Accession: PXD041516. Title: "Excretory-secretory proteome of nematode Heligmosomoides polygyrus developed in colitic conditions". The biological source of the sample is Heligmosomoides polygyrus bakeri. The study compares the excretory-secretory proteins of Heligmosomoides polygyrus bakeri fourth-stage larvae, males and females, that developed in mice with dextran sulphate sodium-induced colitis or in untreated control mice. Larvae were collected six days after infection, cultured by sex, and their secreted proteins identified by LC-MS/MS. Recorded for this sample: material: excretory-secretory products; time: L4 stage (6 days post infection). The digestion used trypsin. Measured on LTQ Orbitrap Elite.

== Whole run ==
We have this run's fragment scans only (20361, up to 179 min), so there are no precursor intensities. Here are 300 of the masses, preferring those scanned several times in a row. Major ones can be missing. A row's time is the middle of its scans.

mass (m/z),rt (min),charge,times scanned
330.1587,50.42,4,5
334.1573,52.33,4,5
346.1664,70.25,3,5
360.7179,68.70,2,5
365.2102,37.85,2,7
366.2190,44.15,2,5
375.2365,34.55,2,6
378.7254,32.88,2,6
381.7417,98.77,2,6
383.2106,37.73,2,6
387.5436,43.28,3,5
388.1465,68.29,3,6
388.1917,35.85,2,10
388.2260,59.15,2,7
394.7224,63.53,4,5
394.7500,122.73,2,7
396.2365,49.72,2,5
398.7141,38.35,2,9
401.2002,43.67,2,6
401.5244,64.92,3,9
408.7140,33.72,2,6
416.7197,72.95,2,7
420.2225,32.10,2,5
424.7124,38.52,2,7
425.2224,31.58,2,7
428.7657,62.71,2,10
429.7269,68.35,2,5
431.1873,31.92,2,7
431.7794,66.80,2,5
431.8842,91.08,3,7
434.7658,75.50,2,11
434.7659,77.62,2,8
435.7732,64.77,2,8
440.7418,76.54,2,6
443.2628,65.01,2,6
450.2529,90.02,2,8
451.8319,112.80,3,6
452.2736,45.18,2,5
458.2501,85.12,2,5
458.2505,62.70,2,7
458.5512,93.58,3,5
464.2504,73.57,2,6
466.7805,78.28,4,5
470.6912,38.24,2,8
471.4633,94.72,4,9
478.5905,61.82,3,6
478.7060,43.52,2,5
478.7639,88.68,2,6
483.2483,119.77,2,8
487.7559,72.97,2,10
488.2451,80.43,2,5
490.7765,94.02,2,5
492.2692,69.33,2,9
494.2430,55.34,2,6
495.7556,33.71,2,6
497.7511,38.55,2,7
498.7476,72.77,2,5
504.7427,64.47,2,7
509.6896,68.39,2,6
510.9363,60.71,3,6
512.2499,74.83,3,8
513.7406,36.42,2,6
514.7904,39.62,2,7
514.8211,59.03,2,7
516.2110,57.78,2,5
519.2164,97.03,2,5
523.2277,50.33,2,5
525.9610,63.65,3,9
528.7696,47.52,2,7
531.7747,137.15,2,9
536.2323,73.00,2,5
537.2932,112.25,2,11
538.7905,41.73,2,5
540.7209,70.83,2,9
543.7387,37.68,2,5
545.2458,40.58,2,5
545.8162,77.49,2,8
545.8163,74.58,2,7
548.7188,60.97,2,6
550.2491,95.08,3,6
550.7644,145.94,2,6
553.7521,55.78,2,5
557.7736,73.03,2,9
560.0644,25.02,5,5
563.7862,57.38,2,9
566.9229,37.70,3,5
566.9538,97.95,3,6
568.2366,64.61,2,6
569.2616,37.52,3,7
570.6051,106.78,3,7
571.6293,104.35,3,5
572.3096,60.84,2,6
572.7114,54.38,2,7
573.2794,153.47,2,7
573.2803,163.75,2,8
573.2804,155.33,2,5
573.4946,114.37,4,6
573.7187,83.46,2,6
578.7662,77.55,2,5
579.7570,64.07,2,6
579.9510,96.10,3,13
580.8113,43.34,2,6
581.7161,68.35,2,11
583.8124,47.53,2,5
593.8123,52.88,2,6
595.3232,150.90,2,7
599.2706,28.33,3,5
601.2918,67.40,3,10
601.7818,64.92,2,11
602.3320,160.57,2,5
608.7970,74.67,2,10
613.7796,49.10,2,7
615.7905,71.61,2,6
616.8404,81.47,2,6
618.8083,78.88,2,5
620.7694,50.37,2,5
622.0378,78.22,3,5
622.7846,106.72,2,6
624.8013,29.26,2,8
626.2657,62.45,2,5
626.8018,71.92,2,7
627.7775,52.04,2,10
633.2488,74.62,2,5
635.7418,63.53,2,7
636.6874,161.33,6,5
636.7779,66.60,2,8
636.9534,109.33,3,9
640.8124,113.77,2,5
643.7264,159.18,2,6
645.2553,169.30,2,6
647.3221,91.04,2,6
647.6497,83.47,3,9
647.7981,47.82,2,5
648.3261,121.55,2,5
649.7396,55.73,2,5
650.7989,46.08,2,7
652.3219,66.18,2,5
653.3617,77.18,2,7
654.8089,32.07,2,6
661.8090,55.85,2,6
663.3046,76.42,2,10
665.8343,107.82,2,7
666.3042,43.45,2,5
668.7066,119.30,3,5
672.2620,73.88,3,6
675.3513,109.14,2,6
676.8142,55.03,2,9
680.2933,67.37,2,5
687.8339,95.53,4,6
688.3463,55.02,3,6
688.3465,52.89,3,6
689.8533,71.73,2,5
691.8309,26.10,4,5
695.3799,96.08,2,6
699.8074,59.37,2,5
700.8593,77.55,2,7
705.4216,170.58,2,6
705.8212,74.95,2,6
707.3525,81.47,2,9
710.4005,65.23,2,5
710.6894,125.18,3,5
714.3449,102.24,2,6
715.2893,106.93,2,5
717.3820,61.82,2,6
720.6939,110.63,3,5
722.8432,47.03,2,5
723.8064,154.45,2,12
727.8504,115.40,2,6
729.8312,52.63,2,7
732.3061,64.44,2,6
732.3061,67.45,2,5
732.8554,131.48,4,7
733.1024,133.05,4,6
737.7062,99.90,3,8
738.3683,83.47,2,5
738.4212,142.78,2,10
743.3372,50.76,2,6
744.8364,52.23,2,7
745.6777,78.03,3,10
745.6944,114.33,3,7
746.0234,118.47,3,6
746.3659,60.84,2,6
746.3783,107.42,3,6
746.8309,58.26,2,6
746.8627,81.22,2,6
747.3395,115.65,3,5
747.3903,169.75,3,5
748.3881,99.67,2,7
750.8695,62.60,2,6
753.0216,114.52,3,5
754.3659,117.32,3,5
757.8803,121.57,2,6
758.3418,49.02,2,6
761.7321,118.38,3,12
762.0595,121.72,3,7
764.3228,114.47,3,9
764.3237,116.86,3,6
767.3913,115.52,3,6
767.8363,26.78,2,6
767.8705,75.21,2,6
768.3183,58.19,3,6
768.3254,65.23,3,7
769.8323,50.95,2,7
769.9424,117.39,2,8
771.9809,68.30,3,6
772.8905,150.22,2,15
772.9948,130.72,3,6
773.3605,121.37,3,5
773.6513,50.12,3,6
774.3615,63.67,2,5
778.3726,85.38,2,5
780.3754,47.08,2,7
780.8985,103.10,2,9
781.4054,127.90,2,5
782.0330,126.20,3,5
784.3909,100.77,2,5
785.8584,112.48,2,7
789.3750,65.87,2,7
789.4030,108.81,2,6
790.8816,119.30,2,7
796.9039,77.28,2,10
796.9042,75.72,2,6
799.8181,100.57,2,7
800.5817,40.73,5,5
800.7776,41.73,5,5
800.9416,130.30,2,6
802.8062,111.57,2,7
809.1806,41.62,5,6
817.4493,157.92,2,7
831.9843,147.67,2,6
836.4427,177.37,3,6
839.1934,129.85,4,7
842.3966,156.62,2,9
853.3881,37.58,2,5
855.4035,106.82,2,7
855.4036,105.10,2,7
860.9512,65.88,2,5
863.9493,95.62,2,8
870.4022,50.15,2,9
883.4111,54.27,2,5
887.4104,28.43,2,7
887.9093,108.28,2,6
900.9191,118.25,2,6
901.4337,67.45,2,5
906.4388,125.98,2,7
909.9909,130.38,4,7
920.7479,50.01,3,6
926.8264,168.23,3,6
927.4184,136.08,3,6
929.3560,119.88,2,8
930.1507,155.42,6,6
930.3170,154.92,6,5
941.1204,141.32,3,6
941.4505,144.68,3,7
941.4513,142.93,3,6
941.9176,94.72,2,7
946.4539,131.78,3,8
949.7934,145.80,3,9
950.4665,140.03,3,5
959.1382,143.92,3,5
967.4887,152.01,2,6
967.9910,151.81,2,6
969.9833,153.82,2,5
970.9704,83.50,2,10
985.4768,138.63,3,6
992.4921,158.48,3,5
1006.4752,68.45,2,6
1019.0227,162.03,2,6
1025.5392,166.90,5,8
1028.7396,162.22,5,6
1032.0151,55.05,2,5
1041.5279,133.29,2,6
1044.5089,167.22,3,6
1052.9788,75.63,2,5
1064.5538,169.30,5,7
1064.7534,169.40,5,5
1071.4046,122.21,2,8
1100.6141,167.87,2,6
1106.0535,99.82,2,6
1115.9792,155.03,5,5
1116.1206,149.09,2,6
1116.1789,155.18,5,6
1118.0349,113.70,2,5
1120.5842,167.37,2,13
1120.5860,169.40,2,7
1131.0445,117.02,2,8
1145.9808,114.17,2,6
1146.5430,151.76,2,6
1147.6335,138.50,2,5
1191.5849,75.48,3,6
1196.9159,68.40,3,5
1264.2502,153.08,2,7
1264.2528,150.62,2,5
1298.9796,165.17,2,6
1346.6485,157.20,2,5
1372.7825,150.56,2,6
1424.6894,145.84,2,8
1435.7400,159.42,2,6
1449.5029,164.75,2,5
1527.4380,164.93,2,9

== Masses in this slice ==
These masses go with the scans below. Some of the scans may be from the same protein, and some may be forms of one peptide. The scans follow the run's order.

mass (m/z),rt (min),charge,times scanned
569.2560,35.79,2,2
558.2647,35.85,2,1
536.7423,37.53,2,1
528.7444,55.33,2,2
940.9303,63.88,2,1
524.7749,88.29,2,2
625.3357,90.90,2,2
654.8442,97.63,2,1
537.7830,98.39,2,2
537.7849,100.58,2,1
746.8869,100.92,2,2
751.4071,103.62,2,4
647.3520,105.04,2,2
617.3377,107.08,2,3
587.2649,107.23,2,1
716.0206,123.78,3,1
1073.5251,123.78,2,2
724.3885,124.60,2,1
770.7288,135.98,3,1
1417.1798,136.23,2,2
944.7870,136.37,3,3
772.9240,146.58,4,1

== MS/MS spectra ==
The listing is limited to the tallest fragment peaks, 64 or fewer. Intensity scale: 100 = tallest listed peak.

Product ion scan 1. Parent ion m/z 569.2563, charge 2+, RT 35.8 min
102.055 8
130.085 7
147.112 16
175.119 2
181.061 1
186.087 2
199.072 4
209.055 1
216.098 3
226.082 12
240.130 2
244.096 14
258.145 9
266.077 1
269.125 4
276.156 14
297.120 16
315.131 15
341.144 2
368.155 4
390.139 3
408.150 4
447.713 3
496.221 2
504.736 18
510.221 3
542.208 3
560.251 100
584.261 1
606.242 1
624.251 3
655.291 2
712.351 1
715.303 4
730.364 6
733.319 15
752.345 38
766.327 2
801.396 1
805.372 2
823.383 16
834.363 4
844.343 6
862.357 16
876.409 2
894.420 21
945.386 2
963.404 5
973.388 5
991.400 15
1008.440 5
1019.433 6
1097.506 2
Likeliest peptide: ENAAPLDEEK with a sodium ion in place of a proton (+21.982 Da) (unlocalised) (prob. 90%)
Explained peaks:
  102.06 a1
  130.09 y1-NH3
  147.11 y1
  186.09 internal-NA
  216.10 a2
  226.08 b2-H2O
  244.10 b2
  258.15 y2-H2O
  276.16 y2
  297.12 b3-H2O
  315.13 b3
  368.16 b4-H2O
  447.71 y8(2+)
  496.22 y9-NH3(2+)
  504.74 y9(2+)
  542.21 y4
  560.25 precursor-H2O(2+)
  606.24 internal-PLD(na)EE
  655.29 y5
  715.30 b7-H2O
  733.32 b7
  752.35 y6
  805.37 y7-H2O
  823.38 y7
  834.36 a8
  844.34 b8-H2O
  862.36 b8
  876.41 y8-H2O
  894.42 y8
  963.40 a9
  973.39 b9-H2O
  991.40 b9

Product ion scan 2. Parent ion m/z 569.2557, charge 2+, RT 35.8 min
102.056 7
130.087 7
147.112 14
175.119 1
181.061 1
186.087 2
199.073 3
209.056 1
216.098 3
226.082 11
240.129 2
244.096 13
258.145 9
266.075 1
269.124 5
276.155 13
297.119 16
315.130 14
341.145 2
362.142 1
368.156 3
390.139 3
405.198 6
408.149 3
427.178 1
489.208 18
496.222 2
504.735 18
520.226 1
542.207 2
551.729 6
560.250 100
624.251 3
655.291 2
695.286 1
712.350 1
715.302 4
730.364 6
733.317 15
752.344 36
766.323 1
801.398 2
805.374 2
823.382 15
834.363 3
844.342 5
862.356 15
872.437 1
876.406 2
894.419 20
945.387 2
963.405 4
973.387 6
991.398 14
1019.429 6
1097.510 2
The same precursor as scan 1 and at about the same time. Shared peaks include scan 1's y1, y2, y4, y5, y6, y7, y8 and y9(2+).
Likeliest peptide: ENAAPLDEEK plus a sodium ion in place of a proton (+21.982 Da), site not determined (prob. 90%)
Explained peaks:
  102.06 a1
  130.09 y1-NH3
  147.11 y1
  186.09 internal-NA
  216.10 a2
  226.08 b2-H2O
  244.10 b2
  258.15 y2-H2O
  276.16 y2
  297.12 b3-H2O
  315.13 b3
  368.16 b4-H2O
  405.20 y3
  496.22 y9-NH3(2+)
  504.74 y9(2+)
  542.21 y4
  560.25 precursor-H2O(2+)
  655.29 y5
  715.30 b7-H2O
  733.32 b7
  752.34 y6
  805.37 y7-H2O
  823.38 y7
  834.36 a8
  844.34 b8-H2O
  862.36 b8
  876.41 y8-H2O
  894.42 y8
  963.41 a9
  973.39 b9-H2O
  991.40 b9

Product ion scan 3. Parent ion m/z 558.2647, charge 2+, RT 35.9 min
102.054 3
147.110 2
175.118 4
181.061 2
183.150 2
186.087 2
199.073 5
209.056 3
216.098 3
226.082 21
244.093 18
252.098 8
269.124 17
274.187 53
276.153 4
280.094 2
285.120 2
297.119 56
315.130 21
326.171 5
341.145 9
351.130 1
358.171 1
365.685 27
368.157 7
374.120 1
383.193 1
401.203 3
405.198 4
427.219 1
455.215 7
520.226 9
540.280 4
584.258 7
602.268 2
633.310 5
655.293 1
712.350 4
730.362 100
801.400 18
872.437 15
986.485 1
Against scan 2, this peptide measures about 21.98 Da lighter. Shared peaks include that scan's b2, b3, y2 and y3. Moved by the same mass: that scan's y4 to 520.23, y5 to 633.31, y6 to 730.36, y7 to 801.40, y8 to 872.44.
Likeliest peptide: ENAAPLDEEK (prob. 99%)
Explained peaks:
  102.05 a1
  186.09 internal-NA
  216.10 a2
  226.08 b2-H2O
  244.09 b2
  276.15 y2
  297.12 b3-H2O
  315.13 b3
  326.17 internal-PLD
  365.69 y6(2+)
  368.16 b4-H2O
  374.12 internal-DEE
  401.20 y7(2+)
  405.20 y3
  455.22 internal-PLDE
  520.23 y4
  584.26 internal-PLDEE
  633.31 y5
  712.35 y6-H2O
  730.36 y6
  801.40 y7
  872.44 y8
  986.49 y9

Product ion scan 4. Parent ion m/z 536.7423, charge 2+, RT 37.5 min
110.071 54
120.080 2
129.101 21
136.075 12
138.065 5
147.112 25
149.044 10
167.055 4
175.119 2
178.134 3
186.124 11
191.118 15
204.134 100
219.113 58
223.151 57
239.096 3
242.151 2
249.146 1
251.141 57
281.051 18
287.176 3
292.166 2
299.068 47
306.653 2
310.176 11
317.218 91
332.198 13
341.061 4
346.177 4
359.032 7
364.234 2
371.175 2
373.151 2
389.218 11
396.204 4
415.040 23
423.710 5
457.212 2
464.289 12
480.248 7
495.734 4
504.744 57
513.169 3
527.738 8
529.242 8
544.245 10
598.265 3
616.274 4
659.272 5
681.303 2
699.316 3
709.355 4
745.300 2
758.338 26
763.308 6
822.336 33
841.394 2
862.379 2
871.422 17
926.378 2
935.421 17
Likeliest peptide: HLYDSM(ox)YK (prob. 99%)
Explained peaks:
  110.07 Imm-H
  129.10 y1-H2O
  136.08 Imm-Y
  147.11 y1
  292.17 y2-H2O
  310.18 y2
  373.15 b6-H2O(2+)
  396.20 b3-H2O
  457.21 y3
  480.25 y4-CH4SO
  504.74 precursor-CH4SO(2+)
  513.17 internal-YDSM(ox)
  527.74 precursor-H2O(2+)
  529.24 b4
  544.25 y4
  598.27 b5-H2O
  616.27 b5
  659.27 y5
  699.32 b6-CH4SO
  745.30 b6-H2O
  758.34 y6-CH4SO
  763.31 b6
  822.34 y6
  862.38 b7-CH4SO
  871.42 y7-CH4SO
  926.38 b7
  935.42 y7

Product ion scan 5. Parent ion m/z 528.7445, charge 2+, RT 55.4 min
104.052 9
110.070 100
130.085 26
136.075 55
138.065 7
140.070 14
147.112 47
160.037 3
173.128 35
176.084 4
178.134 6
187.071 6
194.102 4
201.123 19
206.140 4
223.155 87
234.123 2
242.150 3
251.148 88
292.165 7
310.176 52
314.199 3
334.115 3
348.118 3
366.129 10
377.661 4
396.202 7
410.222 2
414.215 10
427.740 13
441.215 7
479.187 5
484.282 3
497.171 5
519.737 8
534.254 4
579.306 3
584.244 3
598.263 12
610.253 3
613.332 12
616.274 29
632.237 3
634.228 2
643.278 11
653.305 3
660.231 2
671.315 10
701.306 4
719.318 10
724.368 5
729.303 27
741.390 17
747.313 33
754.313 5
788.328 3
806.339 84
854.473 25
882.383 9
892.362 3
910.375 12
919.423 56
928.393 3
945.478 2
Against scan 4, this peptide measures about 16.00 Da lighter. Shared peaks include scan 4's b5, y1 and y2. Shifted by that mass: that scan's b6 to 747.31, b7 to 910.38, y3 to 441.22, y5 to 643.28, y6 to 806.34.
Likeliest peptide: HLYDSMYK (prob. 99%)
Explained peaks:
  104.05 Imm-M
  110.07 Imm-H
  130.09 y1-NH3
  136.08 Imm-Y
  147.11 y1
  223.16 a2
  251.15 b2
  292.17 y2-H2O
  310.18 y2
  348.12 internal-YDS-H2O
  366.13 internal-YDS
  396.20 b3-H2O
  414.22 b3
  441.22 y3
  497.17 internal-YDSM
  519.74 precursor-H2O(2+)
  598.26 b5-H2O
  616.27 b5
  643.28 y5
  719.32 a6
  729.30 b6-H2O
  747.31 b6
  788.33 y6-H2O
  806.34 y6
  882.38 a7
  892.36 b7-H2O
  910.38 b7
  919.42 y7

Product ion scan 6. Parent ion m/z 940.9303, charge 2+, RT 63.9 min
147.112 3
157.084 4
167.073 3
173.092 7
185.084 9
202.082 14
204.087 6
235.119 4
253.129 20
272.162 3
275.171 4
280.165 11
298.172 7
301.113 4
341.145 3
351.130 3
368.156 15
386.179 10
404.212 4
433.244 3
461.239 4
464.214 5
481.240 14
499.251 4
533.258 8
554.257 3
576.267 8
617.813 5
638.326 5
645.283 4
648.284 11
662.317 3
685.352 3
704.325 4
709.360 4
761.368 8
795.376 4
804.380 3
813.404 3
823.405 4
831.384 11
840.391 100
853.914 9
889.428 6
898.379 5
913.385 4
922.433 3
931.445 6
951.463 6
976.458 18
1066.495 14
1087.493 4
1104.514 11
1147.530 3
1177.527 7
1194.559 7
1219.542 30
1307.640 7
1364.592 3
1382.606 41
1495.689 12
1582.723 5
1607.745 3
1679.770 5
Likeliest peptide: SNPSLYDQSQLDEEQK (prob. 99%)
Explained peaks:
  147.11 y1
  202.08 b2
  275.17 y2
  368.16 b4-H2O
  404.21 y3
  461.24 internal-PSLY
  481.24 b5-H2O
  499.25 b5
  533.26 y4
  576.27 internal-PSLYD
  645.28 b6-NH3
  648.28 y5
  662.32 b6
  704.33 internal-PSLYDQ
  761.37 y6
  831.38 y14-H2O(2+)
  840.39 y14(2+)
  889.43 y7
  976.46 y8
  1087.49 y9-NH3
  1104.51 y9
  1219.54 y10
  1364.59 y11-H2O
  1382.61 y11
  1495.69 y12
  1582.72 y13
  1679.77 y14

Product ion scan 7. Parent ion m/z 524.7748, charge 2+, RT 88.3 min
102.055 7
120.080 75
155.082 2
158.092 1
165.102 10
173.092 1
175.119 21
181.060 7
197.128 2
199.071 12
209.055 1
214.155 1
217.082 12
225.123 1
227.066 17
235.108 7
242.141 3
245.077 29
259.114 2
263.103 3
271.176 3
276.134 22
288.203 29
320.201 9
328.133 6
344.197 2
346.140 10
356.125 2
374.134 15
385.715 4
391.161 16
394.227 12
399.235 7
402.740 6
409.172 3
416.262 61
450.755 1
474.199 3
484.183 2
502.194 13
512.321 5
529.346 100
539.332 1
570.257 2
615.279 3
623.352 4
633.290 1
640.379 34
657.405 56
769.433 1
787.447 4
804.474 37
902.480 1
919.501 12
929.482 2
Likeliest peptide: EDFQLQLR (prob. 99%)
Explained peaks:
  102.06 a1
  120.08 Imm-F
  158.09 y1-NH3
  175.12 y1
  217.08 a2
  227.07 b2-H2O
  235.11 internal-DF-CO
  245.08 b2
  263.10 internal-DF
  271.18 y2-NH3
  276.13 internal-FQ
  288.20 y2
  374.13 b3-H2O
  391.16 internal-DFQ
  394.23 y6-NH3(2+)
  399.24 y3-NH3
  402.74 y6(2+)
  416.26 y3
  502.19 b4-H2O
  512.32 y4-NH3
  529.35 y4
  615.28 b5-H2O
  633.29 b5
  640.38 y5-NH3
  657.41 y5
  787.45 y6-NH3
  804.47 y6
  902.48 y7-NH3
  919.50 y7

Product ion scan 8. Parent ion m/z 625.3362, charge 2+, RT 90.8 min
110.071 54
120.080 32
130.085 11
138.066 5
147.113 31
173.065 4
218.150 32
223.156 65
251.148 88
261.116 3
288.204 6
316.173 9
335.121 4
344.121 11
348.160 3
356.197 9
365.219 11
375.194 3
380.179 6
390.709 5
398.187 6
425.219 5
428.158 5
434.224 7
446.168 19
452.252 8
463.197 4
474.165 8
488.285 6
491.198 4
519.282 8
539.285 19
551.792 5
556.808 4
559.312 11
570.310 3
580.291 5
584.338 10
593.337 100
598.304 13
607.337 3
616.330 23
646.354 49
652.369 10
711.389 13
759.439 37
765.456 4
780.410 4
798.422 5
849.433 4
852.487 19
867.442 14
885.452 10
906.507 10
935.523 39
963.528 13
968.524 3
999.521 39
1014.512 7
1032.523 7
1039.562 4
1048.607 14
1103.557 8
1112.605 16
Likeliest peptide: HLM(ox)SLISSFAK (prob. 99%)
Explained peaks:
  110.07 Imm-H
  120.08 Imm-F
  130.09 y1-NH3
  147.11 y1
  218.15 y2
  223.16 a2
  348.16 internal-LM(ox)S
  356.20 b6(2+)
  365.22 y3
  380.18 b3-H2O
  390.71 b7-H2O(2+)
  398.19 b3
  434.22 b8-H2O(2+)
  452.25 y4
  539.29 y5
  556.81 y10(2+)
  570.31 a5
  580.29 b5-H2O
  593.34 precursor-CH4SO(2+)
  598.30 b5
  616.33 precursor-H2O(2+)
  652.37 y6
  711.39 b6
  765.46 y7
  780.41 b7-H2O
  798.42 b7
  852.49 y8
  867.44 b8-H2O
  885.45 b8
  935.52 y9-CH4SO
  968.52 b9-CH4SO
  999.52 y9
  1014.51 b9-H2O
  1032.52 b9
  1039.56 b10-CH4SO
  1048.61 y10-CH4SO
  1103.56 b10
  1112.61 y10

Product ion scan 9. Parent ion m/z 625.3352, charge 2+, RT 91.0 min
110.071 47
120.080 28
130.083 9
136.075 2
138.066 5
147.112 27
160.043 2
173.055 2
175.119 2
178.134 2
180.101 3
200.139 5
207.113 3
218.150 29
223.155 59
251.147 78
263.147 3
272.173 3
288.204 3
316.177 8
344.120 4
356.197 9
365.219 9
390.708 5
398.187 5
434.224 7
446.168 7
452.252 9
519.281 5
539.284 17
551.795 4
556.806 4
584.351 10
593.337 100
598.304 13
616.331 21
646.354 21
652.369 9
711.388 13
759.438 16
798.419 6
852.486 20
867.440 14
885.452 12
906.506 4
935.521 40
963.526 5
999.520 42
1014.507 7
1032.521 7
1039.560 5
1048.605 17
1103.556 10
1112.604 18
Same precursor as scan 8 and at about the same time. Recurring here: scan 8's y3, y4, y5, y6, y8, y9, y10 and y10(2+).
Likeliest peptide: HLM(ox)SLISSFAK (prob. 99%)
Explained peaks:
  110.07 Imm-H
  120.08 Imm-F
  147.11 y1
  200.14 y2-H2O
  218.15 y2
  223.16 a2
  356.20 b6(2+)
  365.22 y3
  390.71 b7-H2O(2+)
  398.19 b3
  434.22 b8-H2O(2+)
  452.25 y4
  539.28 y5
  556.81 y10(2+)
  593.34 precursor-CH4SO(2+)
  598.30 b5
  616.33 precursor-H2O(2+)
  652.37 y6
  711.39 b6
  798.42 b7
  852.49 y8
  867.44 b8-H2O
  885.45 b8
  935.52 y9-CH4SO
  999.52 y9
  1014.51 b9-H2O
  1032.52 b9
  1039.56 b10-CH4SO
  1048.61 y10-CH4SO
  1103.56 b10
  1112.60 y10

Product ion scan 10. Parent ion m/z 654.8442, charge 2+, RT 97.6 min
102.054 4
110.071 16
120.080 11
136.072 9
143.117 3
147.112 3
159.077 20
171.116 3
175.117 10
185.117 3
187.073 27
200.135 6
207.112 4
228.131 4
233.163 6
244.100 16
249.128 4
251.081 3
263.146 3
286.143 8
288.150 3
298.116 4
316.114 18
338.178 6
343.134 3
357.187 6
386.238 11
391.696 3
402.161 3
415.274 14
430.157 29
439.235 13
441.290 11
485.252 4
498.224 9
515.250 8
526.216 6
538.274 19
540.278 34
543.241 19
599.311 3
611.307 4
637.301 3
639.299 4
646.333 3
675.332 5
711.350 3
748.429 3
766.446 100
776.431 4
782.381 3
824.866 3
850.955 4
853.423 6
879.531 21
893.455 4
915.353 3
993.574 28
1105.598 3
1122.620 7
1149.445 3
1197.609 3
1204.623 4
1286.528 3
Likeliest peptide: DAENILLTTYR (prob. 99%)
Explained peaks:
  102.05 Imm-E
  159.08 a2
  175.12 y1
  187.07 b2
  316.11 b3
  402.16 a4
  430.16 b4
  439.24 y3
  526.22 b5-NH3
  540.28 y4
  543.24 b5
  639.30 b6-NH3
  646.33 precursor-NH3(2+)
  748.43 y6-H2O
  766.45 y6
  853.42 b8-NH3
  879.53 y7
  993.57 y8
  1105.60 y9-NH3
  1122.62 y9

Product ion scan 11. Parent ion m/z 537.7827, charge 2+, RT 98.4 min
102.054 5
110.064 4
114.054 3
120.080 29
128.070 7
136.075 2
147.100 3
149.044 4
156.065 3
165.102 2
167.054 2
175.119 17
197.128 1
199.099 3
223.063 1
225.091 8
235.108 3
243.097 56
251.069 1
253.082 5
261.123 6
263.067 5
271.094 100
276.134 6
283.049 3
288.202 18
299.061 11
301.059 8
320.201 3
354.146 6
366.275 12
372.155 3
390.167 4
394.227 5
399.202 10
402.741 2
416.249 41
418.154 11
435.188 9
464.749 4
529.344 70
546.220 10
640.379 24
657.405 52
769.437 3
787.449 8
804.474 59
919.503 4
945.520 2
Relative to scan 7, this peptide measures about 26.02 Da heavier. Shared peaks include that scan's y1, y2, y4, y5, y6, y6(2+) and y7. Moved by the same mass: scan 7's b2 to 271.09.
Likeliest peptide: (+26)-EDFQLQLR (prob. 90%)
Explained peaks:
  102.05 Imm-E
  120.08 Imm-F
  128.07 a1
  156.07 b1
  175.12 y1
  243.10 a2
  253.08 b2-H2O
  271.09 b2
  276.13 internal-FQ
  288.20 y2
  390.17 a3
  394.23 y6-NH3(2+)
  402.74 y6(2+)
  418.15 b3
  529.34 y4
  546.22 b4
  640.38 y5-NH3
  657.41 y5
  787.45 y6-NH3
  804.47 y6
  919.50 y7

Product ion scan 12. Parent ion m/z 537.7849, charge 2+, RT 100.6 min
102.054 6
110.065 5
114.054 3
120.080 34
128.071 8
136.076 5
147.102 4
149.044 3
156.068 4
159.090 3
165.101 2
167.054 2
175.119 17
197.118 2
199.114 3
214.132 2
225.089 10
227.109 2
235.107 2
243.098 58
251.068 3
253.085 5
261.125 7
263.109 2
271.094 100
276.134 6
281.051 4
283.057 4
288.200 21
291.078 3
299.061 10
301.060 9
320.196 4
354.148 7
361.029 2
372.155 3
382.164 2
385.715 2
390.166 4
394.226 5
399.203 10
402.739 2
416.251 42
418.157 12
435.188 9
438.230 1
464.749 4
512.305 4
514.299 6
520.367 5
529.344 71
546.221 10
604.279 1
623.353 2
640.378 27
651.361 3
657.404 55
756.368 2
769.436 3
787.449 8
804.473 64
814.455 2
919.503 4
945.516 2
Same precursor as scan 11, but 2 min later. Shared peaks include that scan's b4, y1, y2, y4, y5, y6, y6(2+) and y7.
Likeliest peptide: (+26)-EDFQLQLR (prob. 90%)
Explained peaks:
  102.05 Imm-E
  120.08 Imm-F
  128.07 a1
  156.07 b1
  175.12 y1
  243.10 a2
  253.09 b2-H2O
  271.09 b2
  276.13 internal-FQ
  288.20 y2
  390.17 a3
  394.23 y6-NH3(2+)
  402.74 y6(2+)
  418.16 b3
  529.34 y4
  546.22 b4
  640.38 y5-NH3
  657.40 y5
  787.45 y6-NH3
  804.47 y6
  919.50 y7

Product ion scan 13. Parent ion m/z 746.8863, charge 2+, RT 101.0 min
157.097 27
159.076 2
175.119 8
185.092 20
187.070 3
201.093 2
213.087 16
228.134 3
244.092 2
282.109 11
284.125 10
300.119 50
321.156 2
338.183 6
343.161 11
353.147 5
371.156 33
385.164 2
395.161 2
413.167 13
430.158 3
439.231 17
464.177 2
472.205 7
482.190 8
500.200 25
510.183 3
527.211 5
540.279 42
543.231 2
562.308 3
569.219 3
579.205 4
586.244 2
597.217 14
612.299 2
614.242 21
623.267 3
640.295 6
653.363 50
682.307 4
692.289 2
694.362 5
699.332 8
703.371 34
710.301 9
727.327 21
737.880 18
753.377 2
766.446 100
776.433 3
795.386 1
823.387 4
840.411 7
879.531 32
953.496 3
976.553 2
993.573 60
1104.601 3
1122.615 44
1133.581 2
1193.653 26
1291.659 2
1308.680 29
Compared with scan 10, the neutral mass is about 184.08 Da heavier. Shared peaks include scan 10's y1, y3, y4, y6, y7, y8 and y9. Moved by the same mass: that scan's b2 to 371.16 (b4 here), b3 to 500.20 (b5 here), b4 to 614.24 (b6 here), b5 to 727.33 (b7 here).
Likeliest peptide: SPDAENILLTTYR (prob. 99%)
Explained peaks:
  157.10 a2
  159.08 internal-DA-CO
  175.12 y1
  185.09 b2
  187.07 internal-DA
  213.09 internal-PD
  228.13 internal-NI
  244.09 internal-EN
  282.11 b3-H2O
  284.13 internal-PDA
  300.12 b3
  321.16 y2-NH3
  338.18 y2
  343.16 a4
  353.15 b4-H2O
  371.16 b4
  413.17 internal-PDAE
  430.16 internal-DAEN
  439.23 y3
  472.21 a5
  482.19 b5-H2O
  500.20 b5
  527.21 internal-PDAEN
  540.28 y4
  586.24 a6
  597.22 b6-NH3
  614.24 b6
  640.30 internal-PDAENI
  653.36 y5
  694.36 y12-H2O(2+)
  699.33 a7
  703.37 y12(2+)
  710.30 b7-NH3
  727.33 b7
  737.88 precursor-H2O(2+)
  766.45 y6
  823.39 b8-NH3
  840.41 b8
  879.53 y7
  953.50 b9
  976.55 y8-NH3
  993.57 y8
  1104.60 y9-H2O
  1122.62 y9
  1193.65 y10
  1291.66 y11-NH3
  1308.68 y11

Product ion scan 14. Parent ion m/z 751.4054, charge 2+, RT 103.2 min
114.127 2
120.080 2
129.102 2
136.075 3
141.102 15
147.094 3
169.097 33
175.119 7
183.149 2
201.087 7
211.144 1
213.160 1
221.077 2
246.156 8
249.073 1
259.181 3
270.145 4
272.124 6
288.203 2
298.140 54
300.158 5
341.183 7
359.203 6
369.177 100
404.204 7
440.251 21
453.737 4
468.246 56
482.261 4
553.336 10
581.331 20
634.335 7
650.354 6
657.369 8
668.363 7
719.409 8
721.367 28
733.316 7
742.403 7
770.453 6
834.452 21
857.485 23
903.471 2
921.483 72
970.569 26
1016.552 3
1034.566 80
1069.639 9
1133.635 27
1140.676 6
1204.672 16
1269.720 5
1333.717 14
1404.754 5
Likeliest peptide: PAEAVLSLSM(ox)QLAR (prob. 99%)
Explained peaks:
  141.10 a2
  169.10 b2
  175.12 y1
  201.09 internal-AE
  213.16 internal-VL
  246.16 y2
  270.15 a3
  272.12 internal-AEA
  298.14 b3
  300.16 internal-EAV
  341.18 a4
  369.18 b4
  440.25 a5
  468.25 b5
  553.34 a6
  581.33 b6
  634.34 y5
  650.35 b7-H2O
  657.37 y6-CH4SO
  668.36 b7
  719.41 precursor-CH4SO(2+)
  721.37 y6
  742.40 precursor-H2O(2+)
  770.45 y7-CH4SO
  834.45 y7
  857.49 y8-CH4SO
  903.47 y8-H2O
  921.48 y8
  970.57 y9-CH4SO
  1016.55 y9-H2O
  1034.57 y9
  1069.64 y10-CH4SO
  1133.64 y10
  1140.68 y11-CH4SO
  1204.67 y11
  1269.72 y12-CH4SO
  1333.72 y12
  1404.75 y13

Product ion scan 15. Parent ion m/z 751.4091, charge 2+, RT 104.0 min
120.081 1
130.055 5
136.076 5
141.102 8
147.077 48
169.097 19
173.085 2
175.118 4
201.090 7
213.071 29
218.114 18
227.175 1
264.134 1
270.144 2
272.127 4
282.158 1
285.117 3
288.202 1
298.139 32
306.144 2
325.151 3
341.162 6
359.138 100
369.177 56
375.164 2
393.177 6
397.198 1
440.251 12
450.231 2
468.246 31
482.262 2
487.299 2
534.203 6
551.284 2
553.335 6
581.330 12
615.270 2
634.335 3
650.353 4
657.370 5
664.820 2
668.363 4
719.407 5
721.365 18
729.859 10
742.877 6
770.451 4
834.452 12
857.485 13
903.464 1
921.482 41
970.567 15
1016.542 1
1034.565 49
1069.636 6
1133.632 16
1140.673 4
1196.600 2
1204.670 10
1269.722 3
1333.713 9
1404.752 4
The same precursor as scan 14. Recurring here: scan 14's y6, y7, y8, y9, y10, y11, y12 and y13.
Likeliest peptide: PAEAVLSLSM(ox)QLAR (prob. 99%)
Explained peaks:
  141.10 a2
  169.10 b2
  175.12 y1
  270.14 a3
  298.14 b3
  369.18 b4
  440.25 a5
  450.23 b5-H2O
  468.25 b5
  487.30 y4
  553.34 a6
  581.33 b6
  634.34 y5
  650.35 b7-H2O
  657.37 y6-CH4SO
  668.36 b7
  719.41 precursor-CH4SO(2+)
  721.37 y6
  770.45 y7-CH4SO
  834.45 y7
  857.49 y8-CH4SO
  903.46 y8-H2O
  921.48 y8
  970.57 y9-CH4SO
  1034.57 y9
  1069.64 y10-CH4SO
  1133.63 y10
  1140.67 y11-CH4SO
  1204.67 y11
  1269.72 y12-CH4SO
  1333.71 y12
  1404.75 y13

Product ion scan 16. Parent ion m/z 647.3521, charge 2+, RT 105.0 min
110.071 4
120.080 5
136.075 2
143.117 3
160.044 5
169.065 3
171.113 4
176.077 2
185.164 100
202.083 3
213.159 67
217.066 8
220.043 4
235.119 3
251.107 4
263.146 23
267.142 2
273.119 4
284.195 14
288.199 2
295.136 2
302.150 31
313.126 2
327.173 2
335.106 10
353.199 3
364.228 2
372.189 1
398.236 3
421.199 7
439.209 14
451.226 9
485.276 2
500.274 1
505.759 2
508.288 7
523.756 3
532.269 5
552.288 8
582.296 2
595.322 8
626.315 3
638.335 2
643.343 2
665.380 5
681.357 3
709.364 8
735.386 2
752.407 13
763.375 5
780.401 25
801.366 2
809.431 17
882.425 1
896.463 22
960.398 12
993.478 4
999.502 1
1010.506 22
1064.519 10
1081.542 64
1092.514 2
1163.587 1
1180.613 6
Likeliest peptide: IVANSGSILHPW (prob. 99%)
Explained peaks:
  110.07 Imm-H
  143.12 internal-VA-CO
  171.11 internal-VA
  185.16 a2
  202.08 internal-NS
  213.16 b2
  235.12 internal-HP
  273.12 internal-ANS
  284.20 b3
  302.15 y2
  372.19 internal-VANS
  398.24 b4
  421.20 y3-H2O
  439.21 y3
  485.28 b5
  505.76 y9(2+)
  532.27 y10-H2O(2+)
  552.29 y4
  582.30 y11-NH3(2+)
  665.38 y5
  752.41 y6
  809.43 y7
  896.46 y8
  993.48 y9-NH3
  1010.51 y9
  1064.52 y10-NH3
  1081.54 y10
  1163.59 y11-NH3
  1180.61 y11

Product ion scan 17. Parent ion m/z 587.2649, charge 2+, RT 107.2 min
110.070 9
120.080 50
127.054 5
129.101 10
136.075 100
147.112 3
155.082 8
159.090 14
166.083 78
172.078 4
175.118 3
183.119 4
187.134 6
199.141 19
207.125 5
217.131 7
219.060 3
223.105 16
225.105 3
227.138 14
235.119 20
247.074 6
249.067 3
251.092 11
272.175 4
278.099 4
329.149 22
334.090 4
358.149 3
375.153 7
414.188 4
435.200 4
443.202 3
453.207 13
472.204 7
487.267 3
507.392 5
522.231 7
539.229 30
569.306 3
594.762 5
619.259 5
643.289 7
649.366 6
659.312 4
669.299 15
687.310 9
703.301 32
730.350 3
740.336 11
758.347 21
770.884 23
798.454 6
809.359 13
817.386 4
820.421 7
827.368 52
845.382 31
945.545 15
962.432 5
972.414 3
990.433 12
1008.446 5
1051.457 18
Likeliest peptide: ESVHSFASYF (prob. 99%)
Explained peaks:
  110.07 Imm-H
  120.08 Imm-F
  136.08 Imm-Y
  166.08 y1
  329.15 y2
  414.19 b8-H2O(2+)
  435.20 b4-H2O
  443.20 internal-HSFA
  453.21 b4
  522.23 b5-H2O
  659.31 a6
  669.30 b6-H2O
  687.31 b6
  703.30 y6-H2O
  730.35 a7
  740.34 b7-H2O
  758.35 b7
  817.39 a8
  827.37 b8-H2O
  845.38 b8
  990.43 b9-H2O
  1008.45 b9

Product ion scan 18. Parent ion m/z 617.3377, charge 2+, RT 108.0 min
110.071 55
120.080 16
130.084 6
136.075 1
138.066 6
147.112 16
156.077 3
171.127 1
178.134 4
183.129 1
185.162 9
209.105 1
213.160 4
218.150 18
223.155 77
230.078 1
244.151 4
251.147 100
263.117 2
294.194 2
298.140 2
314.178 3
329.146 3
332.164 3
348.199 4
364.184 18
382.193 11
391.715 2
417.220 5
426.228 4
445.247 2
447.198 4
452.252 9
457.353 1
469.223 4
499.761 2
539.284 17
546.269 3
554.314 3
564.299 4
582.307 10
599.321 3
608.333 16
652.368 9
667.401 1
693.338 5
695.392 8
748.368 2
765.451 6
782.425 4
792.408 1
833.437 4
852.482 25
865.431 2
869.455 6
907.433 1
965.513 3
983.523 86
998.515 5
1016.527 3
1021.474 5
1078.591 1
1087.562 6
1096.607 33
Against scan 9, the neutral mass is about 15.99 Da lighter. Shared peaks include that scan's y1, y2, y4, y5, y6 and y8. Shifted by that mass, divided by the ion's charge: that scan's b3 to 382.19, b5 to 582.31, b6 to 695.39, b6(2+) to 348.20, b7 to 782.43.
Likeliest peptide: HLMSLISSFAK (prob. 99%)
Explained peaks:
  110.07 Imm-H
  120.08 Imm-F
  130.08 y1-NH3
  147.11 y1
  218.15 y2
  223.16 a2
  251.15 b2
  332.16 internal-LMS
  348.20 b6(2+)
  364.18 b3-H2O
  382.19 b3
  391.72 b7(2+)
  426.23 b8-H2O(2+)
  445.25 internal-LMSL
  452.25 y4
  469.22 b4
  499.76 b9-H2O(2+)
  539.28 y5
  554.31 a5
  564.30 b5-H2O
  582.31 b5
  608.33 precursor-H2O(2+)
  652.37 y6
  667.40 a6
  695.39 b6
  765.45 y7
  782.43 b7
  852.48 y8
  869.46 b8
  965.51 y9-H2O
  983.52 y9
  998.52 b9-H2O
  1016.53 b9
  1078.59 y10-H2O
  1087.56 b10
  1096.61 y10

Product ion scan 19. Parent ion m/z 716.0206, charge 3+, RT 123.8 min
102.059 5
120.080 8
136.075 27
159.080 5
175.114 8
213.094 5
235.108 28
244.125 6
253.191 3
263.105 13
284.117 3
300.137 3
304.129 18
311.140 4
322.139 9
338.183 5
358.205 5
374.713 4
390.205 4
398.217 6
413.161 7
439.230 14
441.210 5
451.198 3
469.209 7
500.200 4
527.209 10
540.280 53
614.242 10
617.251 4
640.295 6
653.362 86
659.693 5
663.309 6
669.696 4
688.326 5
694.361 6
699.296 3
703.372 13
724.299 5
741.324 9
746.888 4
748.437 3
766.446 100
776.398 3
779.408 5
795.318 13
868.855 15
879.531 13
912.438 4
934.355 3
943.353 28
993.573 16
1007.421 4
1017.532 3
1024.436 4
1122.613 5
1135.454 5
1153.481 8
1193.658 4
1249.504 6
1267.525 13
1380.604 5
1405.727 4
Relative to scan 13, the neutral mass is about 653.28 Da heavier. The peaks in common include that scan's y4, y5, y6, y7, y8, y9, y10 and y12(2+). Moved by the same mass: that scan's b4 to 1024.44 (b10 here), b5 to 1153.48 (b11 here), b6 to 1267.53 (b12 here), b7 to 1380.60 (b13 here).
Likeliest peptide: ASYFANSPDAENILLTTYR (prob. 99%)
Explained peaks:
  120.08 Imm-F
  136.08 Imm-Y
  304.13 b3-H2O
  311.14 internal-YF
  322.14 b3
  338.18 y2
  439.23 y3
  441.21 a4
  451.20 b4-H2O
  469.21 b4
  527.21 internal-PDAEN
  540.28 y4
  640.30 internal-PDAENI
  653.36 y5
  694.36 y12-H2O(2+)
  703.37 y12(2+)
  724.30 b7-NH3
  741.32 b7
  746.89 y13(2+)
  748.44 y6-H2O
  766.45 y6
  879.53 y7
  993.57 y8
  1007.42 b10-NH3
  1024.44 b10
  1122.61 y9
  1153.48 b11
  1193.66 y10
  1249.50 b12-H2O
  1267.53 b12
  1380.60 b13
  1405.73 y12

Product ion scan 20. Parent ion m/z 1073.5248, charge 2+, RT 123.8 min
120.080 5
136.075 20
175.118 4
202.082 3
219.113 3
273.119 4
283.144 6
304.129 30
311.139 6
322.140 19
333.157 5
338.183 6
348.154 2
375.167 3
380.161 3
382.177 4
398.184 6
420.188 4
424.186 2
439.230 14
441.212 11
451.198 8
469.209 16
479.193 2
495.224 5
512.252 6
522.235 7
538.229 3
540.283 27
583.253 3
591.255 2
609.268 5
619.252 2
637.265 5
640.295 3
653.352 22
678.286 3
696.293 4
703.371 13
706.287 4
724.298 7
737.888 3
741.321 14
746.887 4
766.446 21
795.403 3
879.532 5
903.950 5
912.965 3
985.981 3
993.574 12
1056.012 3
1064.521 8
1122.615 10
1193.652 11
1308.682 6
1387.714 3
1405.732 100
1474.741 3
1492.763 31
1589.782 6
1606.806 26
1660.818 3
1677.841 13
The same neutral mass as scan 19, at another charge and at about the same time. Shared peaks include that scan's y6, y7, y8, y9, y10, y12, y12(2+) and y13(2+).
Likeliest peptide: ASYFANSPDAENILLTTYR (prob. 99%)
Explained peaks:
  120.08 Imm-F
  136.08 Imm-Y
  175.12 y1
  202.08 internal-NS
  219.11 internal-FA
  273.12 internal-ANS
  283.14 internal-YF-CO
  304.13 b3-H2O
  311.14 internal-YF
  322.14 b3
  333.16 internal-FAN
  338.18 y2
  382.18 internal-YFA
  420.19 internal-FANS
  439.23 y3
  441.21 a4
  451.20 b4-H2O
  469.21 b4
  522.24 b5-H2O
  540.28 y4
  637.27 b6-NH3
  640.30 internal-PDAENI
  703.37 y12(2+)
  724.30 b7-NH3
  737.89 y13-H2O(2+)
  741.32 b7
  746.89 y13(2+)
  766.45 y6
  879.53 y7
  903.95 y16-H2O(2+)
  912.97 y16(2+)
  985.98 y17-NH3(2+)
  993.57 y8
  1064.52 precursor-H2O(2+)
  1122.62 y9
  1193.65 y10
  1308.68 y11
  1387.71 y12-H2O
  1405.73 y12
  1492.76 y13
  1589.78 y14-NH3
  1660.82 y15-NH3
  1677.84 y15

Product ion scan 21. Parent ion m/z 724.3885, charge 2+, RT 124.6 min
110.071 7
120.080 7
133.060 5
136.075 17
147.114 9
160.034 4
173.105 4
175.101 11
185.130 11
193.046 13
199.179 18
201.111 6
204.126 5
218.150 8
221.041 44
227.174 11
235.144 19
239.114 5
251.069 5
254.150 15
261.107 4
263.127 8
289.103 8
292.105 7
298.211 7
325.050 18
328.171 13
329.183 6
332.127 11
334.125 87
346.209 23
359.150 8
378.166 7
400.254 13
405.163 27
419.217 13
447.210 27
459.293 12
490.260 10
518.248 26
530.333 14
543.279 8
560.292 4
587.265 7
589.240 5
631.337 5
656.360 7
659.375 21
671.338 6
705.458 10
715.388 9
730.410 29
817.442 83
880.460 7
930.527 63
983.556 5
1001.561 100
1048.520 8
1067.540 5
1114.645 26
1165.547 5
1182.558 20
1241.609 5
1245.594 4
Likeliest peptide: AC(mmts)LIALSAEAIQAK (prob. 99%)
Explained peaks:
  147.11 y1
  185.13 internal-IA
  193.05 a2
  199.18 internal-LI-CO
  218.15 y2
  221.04 b2
  227.17 internal-LI
  298.21 internal-LIA
  329.18 y3-NH3
  334.13 b3
  346.21 y3
  419.22 a4
  447.21 b4
  459.29 y4
  518.25 b5
  530.33 y5
  631.34 b6
  659.38 y6
  715.39 precursor-H2O(2+)
  730.41 y7
  817.44 y8
  930.53 y9
  983.56 y10-H2O
  1001.56 y10
  1114.65 y11

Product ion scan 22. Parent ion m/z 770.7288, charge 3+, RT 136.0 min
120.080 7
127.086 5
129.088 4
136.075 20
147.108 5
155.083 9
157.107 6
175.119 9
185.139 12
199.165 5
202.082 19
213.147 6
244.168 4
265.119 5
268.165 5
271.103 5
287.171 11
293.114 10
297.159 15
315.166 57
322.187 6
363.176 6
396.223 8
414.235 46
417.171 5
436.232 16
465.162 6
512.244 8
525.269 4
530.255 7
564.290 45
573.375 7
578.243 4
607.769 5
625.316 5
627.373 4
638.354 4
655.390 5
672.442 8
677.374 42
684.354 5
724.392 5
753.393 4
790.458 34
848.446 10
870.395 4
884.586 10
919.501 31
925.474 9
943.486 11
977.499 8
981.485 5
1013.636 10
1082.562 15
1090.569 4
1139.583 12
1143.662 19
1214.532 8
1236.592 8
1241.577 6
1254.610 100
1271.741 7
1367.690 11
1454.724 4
Likeliest peptide: NSLVIGASNSIN(deam)GYELIQNFR (prob. 99%)
Explained peaks:
  120.08 Imm-F
  136.08 Imm-Y
  157.11 y1-H2O
  175.12 y1
  202.08 b2
  265.12 internal-YE-CO
  287.17 a3
  293.11 internal-YE
  297.16 b3-H2O
  315.17 b3
  322.19 y2
  396.22 b4-H2O
  414.24 b4
  436.23 y3
  465.16 internal-N(deam)GYE
  564.29 y4
  638.35 b7-NH3
  677.37 y5
  684.35 y11(2+)
  724.39 b8-H2O
  790.46 y6
  919.50 y7
  925.47 b10-H2O
  943.49 b10
  1082.56 y8
  1139.58 y9
  1236.59 y10-H2O
  1254.61 y10
  1367.69 y11
  1454.72 y12

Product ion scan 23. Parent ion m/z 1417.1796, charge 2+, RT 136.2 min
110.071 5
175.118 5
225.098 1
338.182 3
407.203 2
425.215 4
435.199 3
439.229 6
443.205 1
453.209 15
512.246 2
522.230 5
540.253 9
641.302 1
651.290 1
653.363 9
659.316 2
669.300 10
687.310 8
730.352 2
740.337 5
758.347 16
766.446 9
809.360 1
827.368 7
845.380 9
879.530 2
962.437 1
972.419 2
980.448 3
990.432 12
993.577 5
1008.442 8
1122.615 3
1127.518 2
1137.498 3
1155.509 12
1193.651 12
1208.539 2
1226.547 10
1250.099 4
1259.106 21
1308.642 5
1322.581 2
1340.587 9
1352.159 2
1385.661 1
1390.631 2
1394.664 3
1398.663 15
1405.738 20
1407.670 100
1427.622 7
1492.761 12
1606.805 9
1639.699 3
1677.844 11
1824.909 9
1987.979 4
Likeliest peptide: ESVHSFASYFANSPDAENILLTTYR at M+1 (prob. 99%)
Explained peaks:
  110.07 Imm-H
  175.12 y1
  225.10 internal-HS
  338.18 y2
  425.22 a4
  435.20 b4-H2O
  439.23 y3
  443.21 internal-HSFA
  453.21 b4
  522.23 b5-H2O
  653.36 y5
  659.32 a6
  669.30 b6-H2O
  687.31 b6
  730.35 a7
  740.34 b7-H2O
  758.35 b7
  766.45 y6
  827.37 b8-H2O
  845.38 b8
  879.53 y7
  980.45 a9
  990.43 b9-H2O
  993.58 y8
  1008.44 b9
  1122.62 y9
  1127.52 a10
  1137.50 b10-H2O
  1155.51 b10
  1193.65 y10
  1208.54 b11-H2O
  1226.55 b11
  1250.10 y22-H2O(2+)
  1259.11 y22(2+)
  1308.64 y23(2+)
  1322.58 b12-H2O
  1340.59 b12
  1352.16 y24(2+)
  1405.74 y12
  1407.67 precursor-H2O(2+)
  1427.62 b13
  1492.76 y13
  1606.81 y14
  1639.70 b15
  1677.84 y15
  1824.91 y16
  1987.98 y17

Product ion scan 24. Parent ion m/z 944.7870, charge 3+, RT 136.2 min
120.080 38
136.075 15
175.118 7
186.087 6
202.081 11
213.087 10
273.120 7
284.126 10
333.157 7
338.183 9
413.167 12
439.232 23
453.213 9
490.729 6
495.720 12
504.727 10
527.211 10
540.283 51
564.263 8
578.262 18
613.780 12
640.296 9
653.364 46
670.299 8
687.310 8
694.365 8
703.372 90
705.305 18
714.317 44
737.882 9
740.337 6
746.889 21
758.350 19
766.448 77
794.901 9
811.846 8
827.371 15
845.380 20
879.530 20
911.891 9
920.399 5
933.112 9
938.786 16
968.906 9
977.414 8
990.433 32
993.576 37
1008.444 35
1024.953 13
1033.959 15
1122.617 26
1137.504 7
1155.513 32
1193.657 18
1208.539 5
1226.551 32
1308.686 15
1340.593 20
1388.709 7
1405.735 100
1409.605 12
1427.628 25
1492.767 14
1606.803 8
Compared with scan 19, the neutral mass is about 686.30 Da heavier. Recurring here: that scan's y6, y7, y8, y9, y10, y12, y12(2+) and y13(2+). Moved by the same mass: that scan's b3 to 1008.44 (b9 here), b4 to 1155.51 (b10 here), b7 to 1427.63 (b13 here).
Likeliest peptide: ESVHSFASYFANSPDAENILLTTYR (prob. 99%)
Explained peaks:
  120.08 Imm-F
  136.08 Imm-Y
  175.12 y1
  186.09 internal-AN
  202.08 internal-NS
  213.09 internal-PD
  273.12 internal-ANS
  284.13 internal-PDA
  333.16 internal-FAN
  338.18 y2
  413.17 internal-PDAE
  439.23 y3
  453.21 b4
  495.72 b9-H2O(2+)
  504.73 b9(2+)
  527.21 internal-PDAEN
  540.28 y4
  578.26 b10(2+)
  613.78 b11(2+)
  640.30 internal-PDAENI
  653.36 y5
  687.31 b6
  694.37 y12-H2O(2+)
  703.37 y12(2+)
  705.31 b13-H2O(2+)
  714.32 b13(2+)
  737.88 y13-H2O(2+)
  740.34 b7-H2O
  746.89 y13(2+)
  758.35 b7
  766.45 y6
  794.90 y14-H2O(2+)
  811.85 b15-NH3(2+)
  827.37 b8-H2O
  845.38 b8
  879.53 y7
  911.89 b17-NH3(2+)
  920.40 b17(2+)
  938.79 precursor-H2O(3+)
  968.91 b18-NH3(2+)
  977.41 b18(2+)
  990.43 b9-H2O
  993.58 y8
  1008.44 b9
  1024.95 b19-H2O(2+)
  1033.96 b19(2+)
  1122.62 y9
  1137.50 b10-H2O
  1155.51 b10
  1193.66 y10
  1208.54 b11-H2O
  1226.55 b11
  1308.69 y11
  1340.59 b12
  1388.71 y12-NH3
  1405.74 y12
  1409.61 b13-H2O
  1427.63 b13
  1492.77 y13
  1606.80 y14

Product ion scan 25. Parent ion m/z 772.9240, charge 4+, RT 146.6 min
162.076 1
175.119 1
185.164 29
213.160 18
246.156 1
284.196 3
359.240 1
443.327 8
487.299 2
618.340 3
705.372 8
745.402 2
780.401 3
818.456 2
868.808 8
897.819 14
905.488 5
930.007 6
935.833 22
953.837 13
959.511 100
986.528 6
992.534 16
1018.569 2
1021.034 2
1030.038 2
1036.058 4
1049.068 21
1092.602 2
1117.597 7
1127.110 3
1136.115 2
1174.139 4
Likeliest peptide: IVANSGSILHPWATRPAEAVLSLSMQLAR (prob. 99%)
Explained peaks:
  175.12 y1
  185.16 a2
  213.16 b2
  246.16 y2
  284.20 b3
  359.24 y3
  487.30 y4
  618.34 y5
  705.37 y6
  745.40 y20(3+)
  818.46 y7
  868.81 y24(3+)
  897.82 y25(3+)
  905.49 y8
  935.83 y26(3+)
  959.51 y27(3+)
  986.53 b19(2+)
  1018.57 y9
  1036.06 b20(2+)
  1049.07 y19(2+)
  1092.60 b21(2+)
  1117.60 y20(2+)
  1127.11 b22-H2O(2+)
  1136.12 b22(2+)
  1174.14 y21(2+)

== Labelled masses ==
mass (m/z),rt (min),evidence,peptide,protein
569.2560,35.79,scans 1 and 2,"ENAAPLDEEK, carrying a sodium ion in place of a proton (+21.982 Da) at an undetermined site",ACE-1
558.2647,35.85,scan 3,ENAAPLDEEK,ACE-1
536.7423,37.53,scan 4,HLYDSM(ox)YK,ACE-1
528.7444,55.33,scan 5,HLYDSMYK,ACE-1
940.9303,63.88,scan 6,SNPSLYDQSQLDEEQK,ACE-1
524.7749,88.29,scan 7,EDFQLQLR,ACE-1
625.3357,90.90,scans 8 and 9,HLM(ox)SLISSFAK,ACE-1
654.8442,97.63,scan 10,DAENILLTTYR,ACE-1
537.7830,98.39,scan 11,(+26)-EDFQLQLR,ACE-1
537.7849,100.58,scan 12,(+26)-EDFQLQLR,ACE-1
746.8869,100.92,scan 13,SPDAENILLTTYR,ACE-1
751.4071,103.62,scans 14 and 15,PAEAVLSLSM(ox)QLAR,ACE-1
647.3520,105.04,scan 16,IVANSGSILHPW,ACE-1
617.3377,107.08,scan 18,HLMSLISSFAK,ACE-1
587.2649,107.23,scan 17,ESVHSFASYF,ACE-1
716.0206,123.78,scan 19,ASYFANSPDAENILLTTYR,ACE-1
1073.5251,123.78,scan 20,ASYFANSPDAENILLTTYR,ACE-1
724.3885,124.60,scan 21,AC(mmts)LIALSAEAIQAK,ACE-1
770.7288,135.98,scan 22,NSLVIGASNSIN(deam)GYELIQNFR,ACE-1
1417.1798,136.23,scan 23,ESVHSFASYFANSPDAENILLTTYR at M+1,ACE-1
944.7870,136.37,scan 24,ESVHSFASYFANSPDAENILLTTYR,ACE-1
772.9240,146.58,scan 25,IVANSGSILHPWATRPAEAVLSLSMQLAR,ACE-1

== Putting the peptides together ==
- Scans 1, 2, 3, 4, 5, 6, 7, 8, 9, 10, 11, 12, 13, 14, 15, 16, 17, 18, 19, 20, 21, 22, 23, 24 and 25: 15 peptides of Carboxylic ester hydrolase (ACE-1, F6LW93). These scans cover residues 242-270, 287-300, 329-336, 379-388, 391-415, 421-428, 494-509, 513-523 and 540-560 of its 580 residues.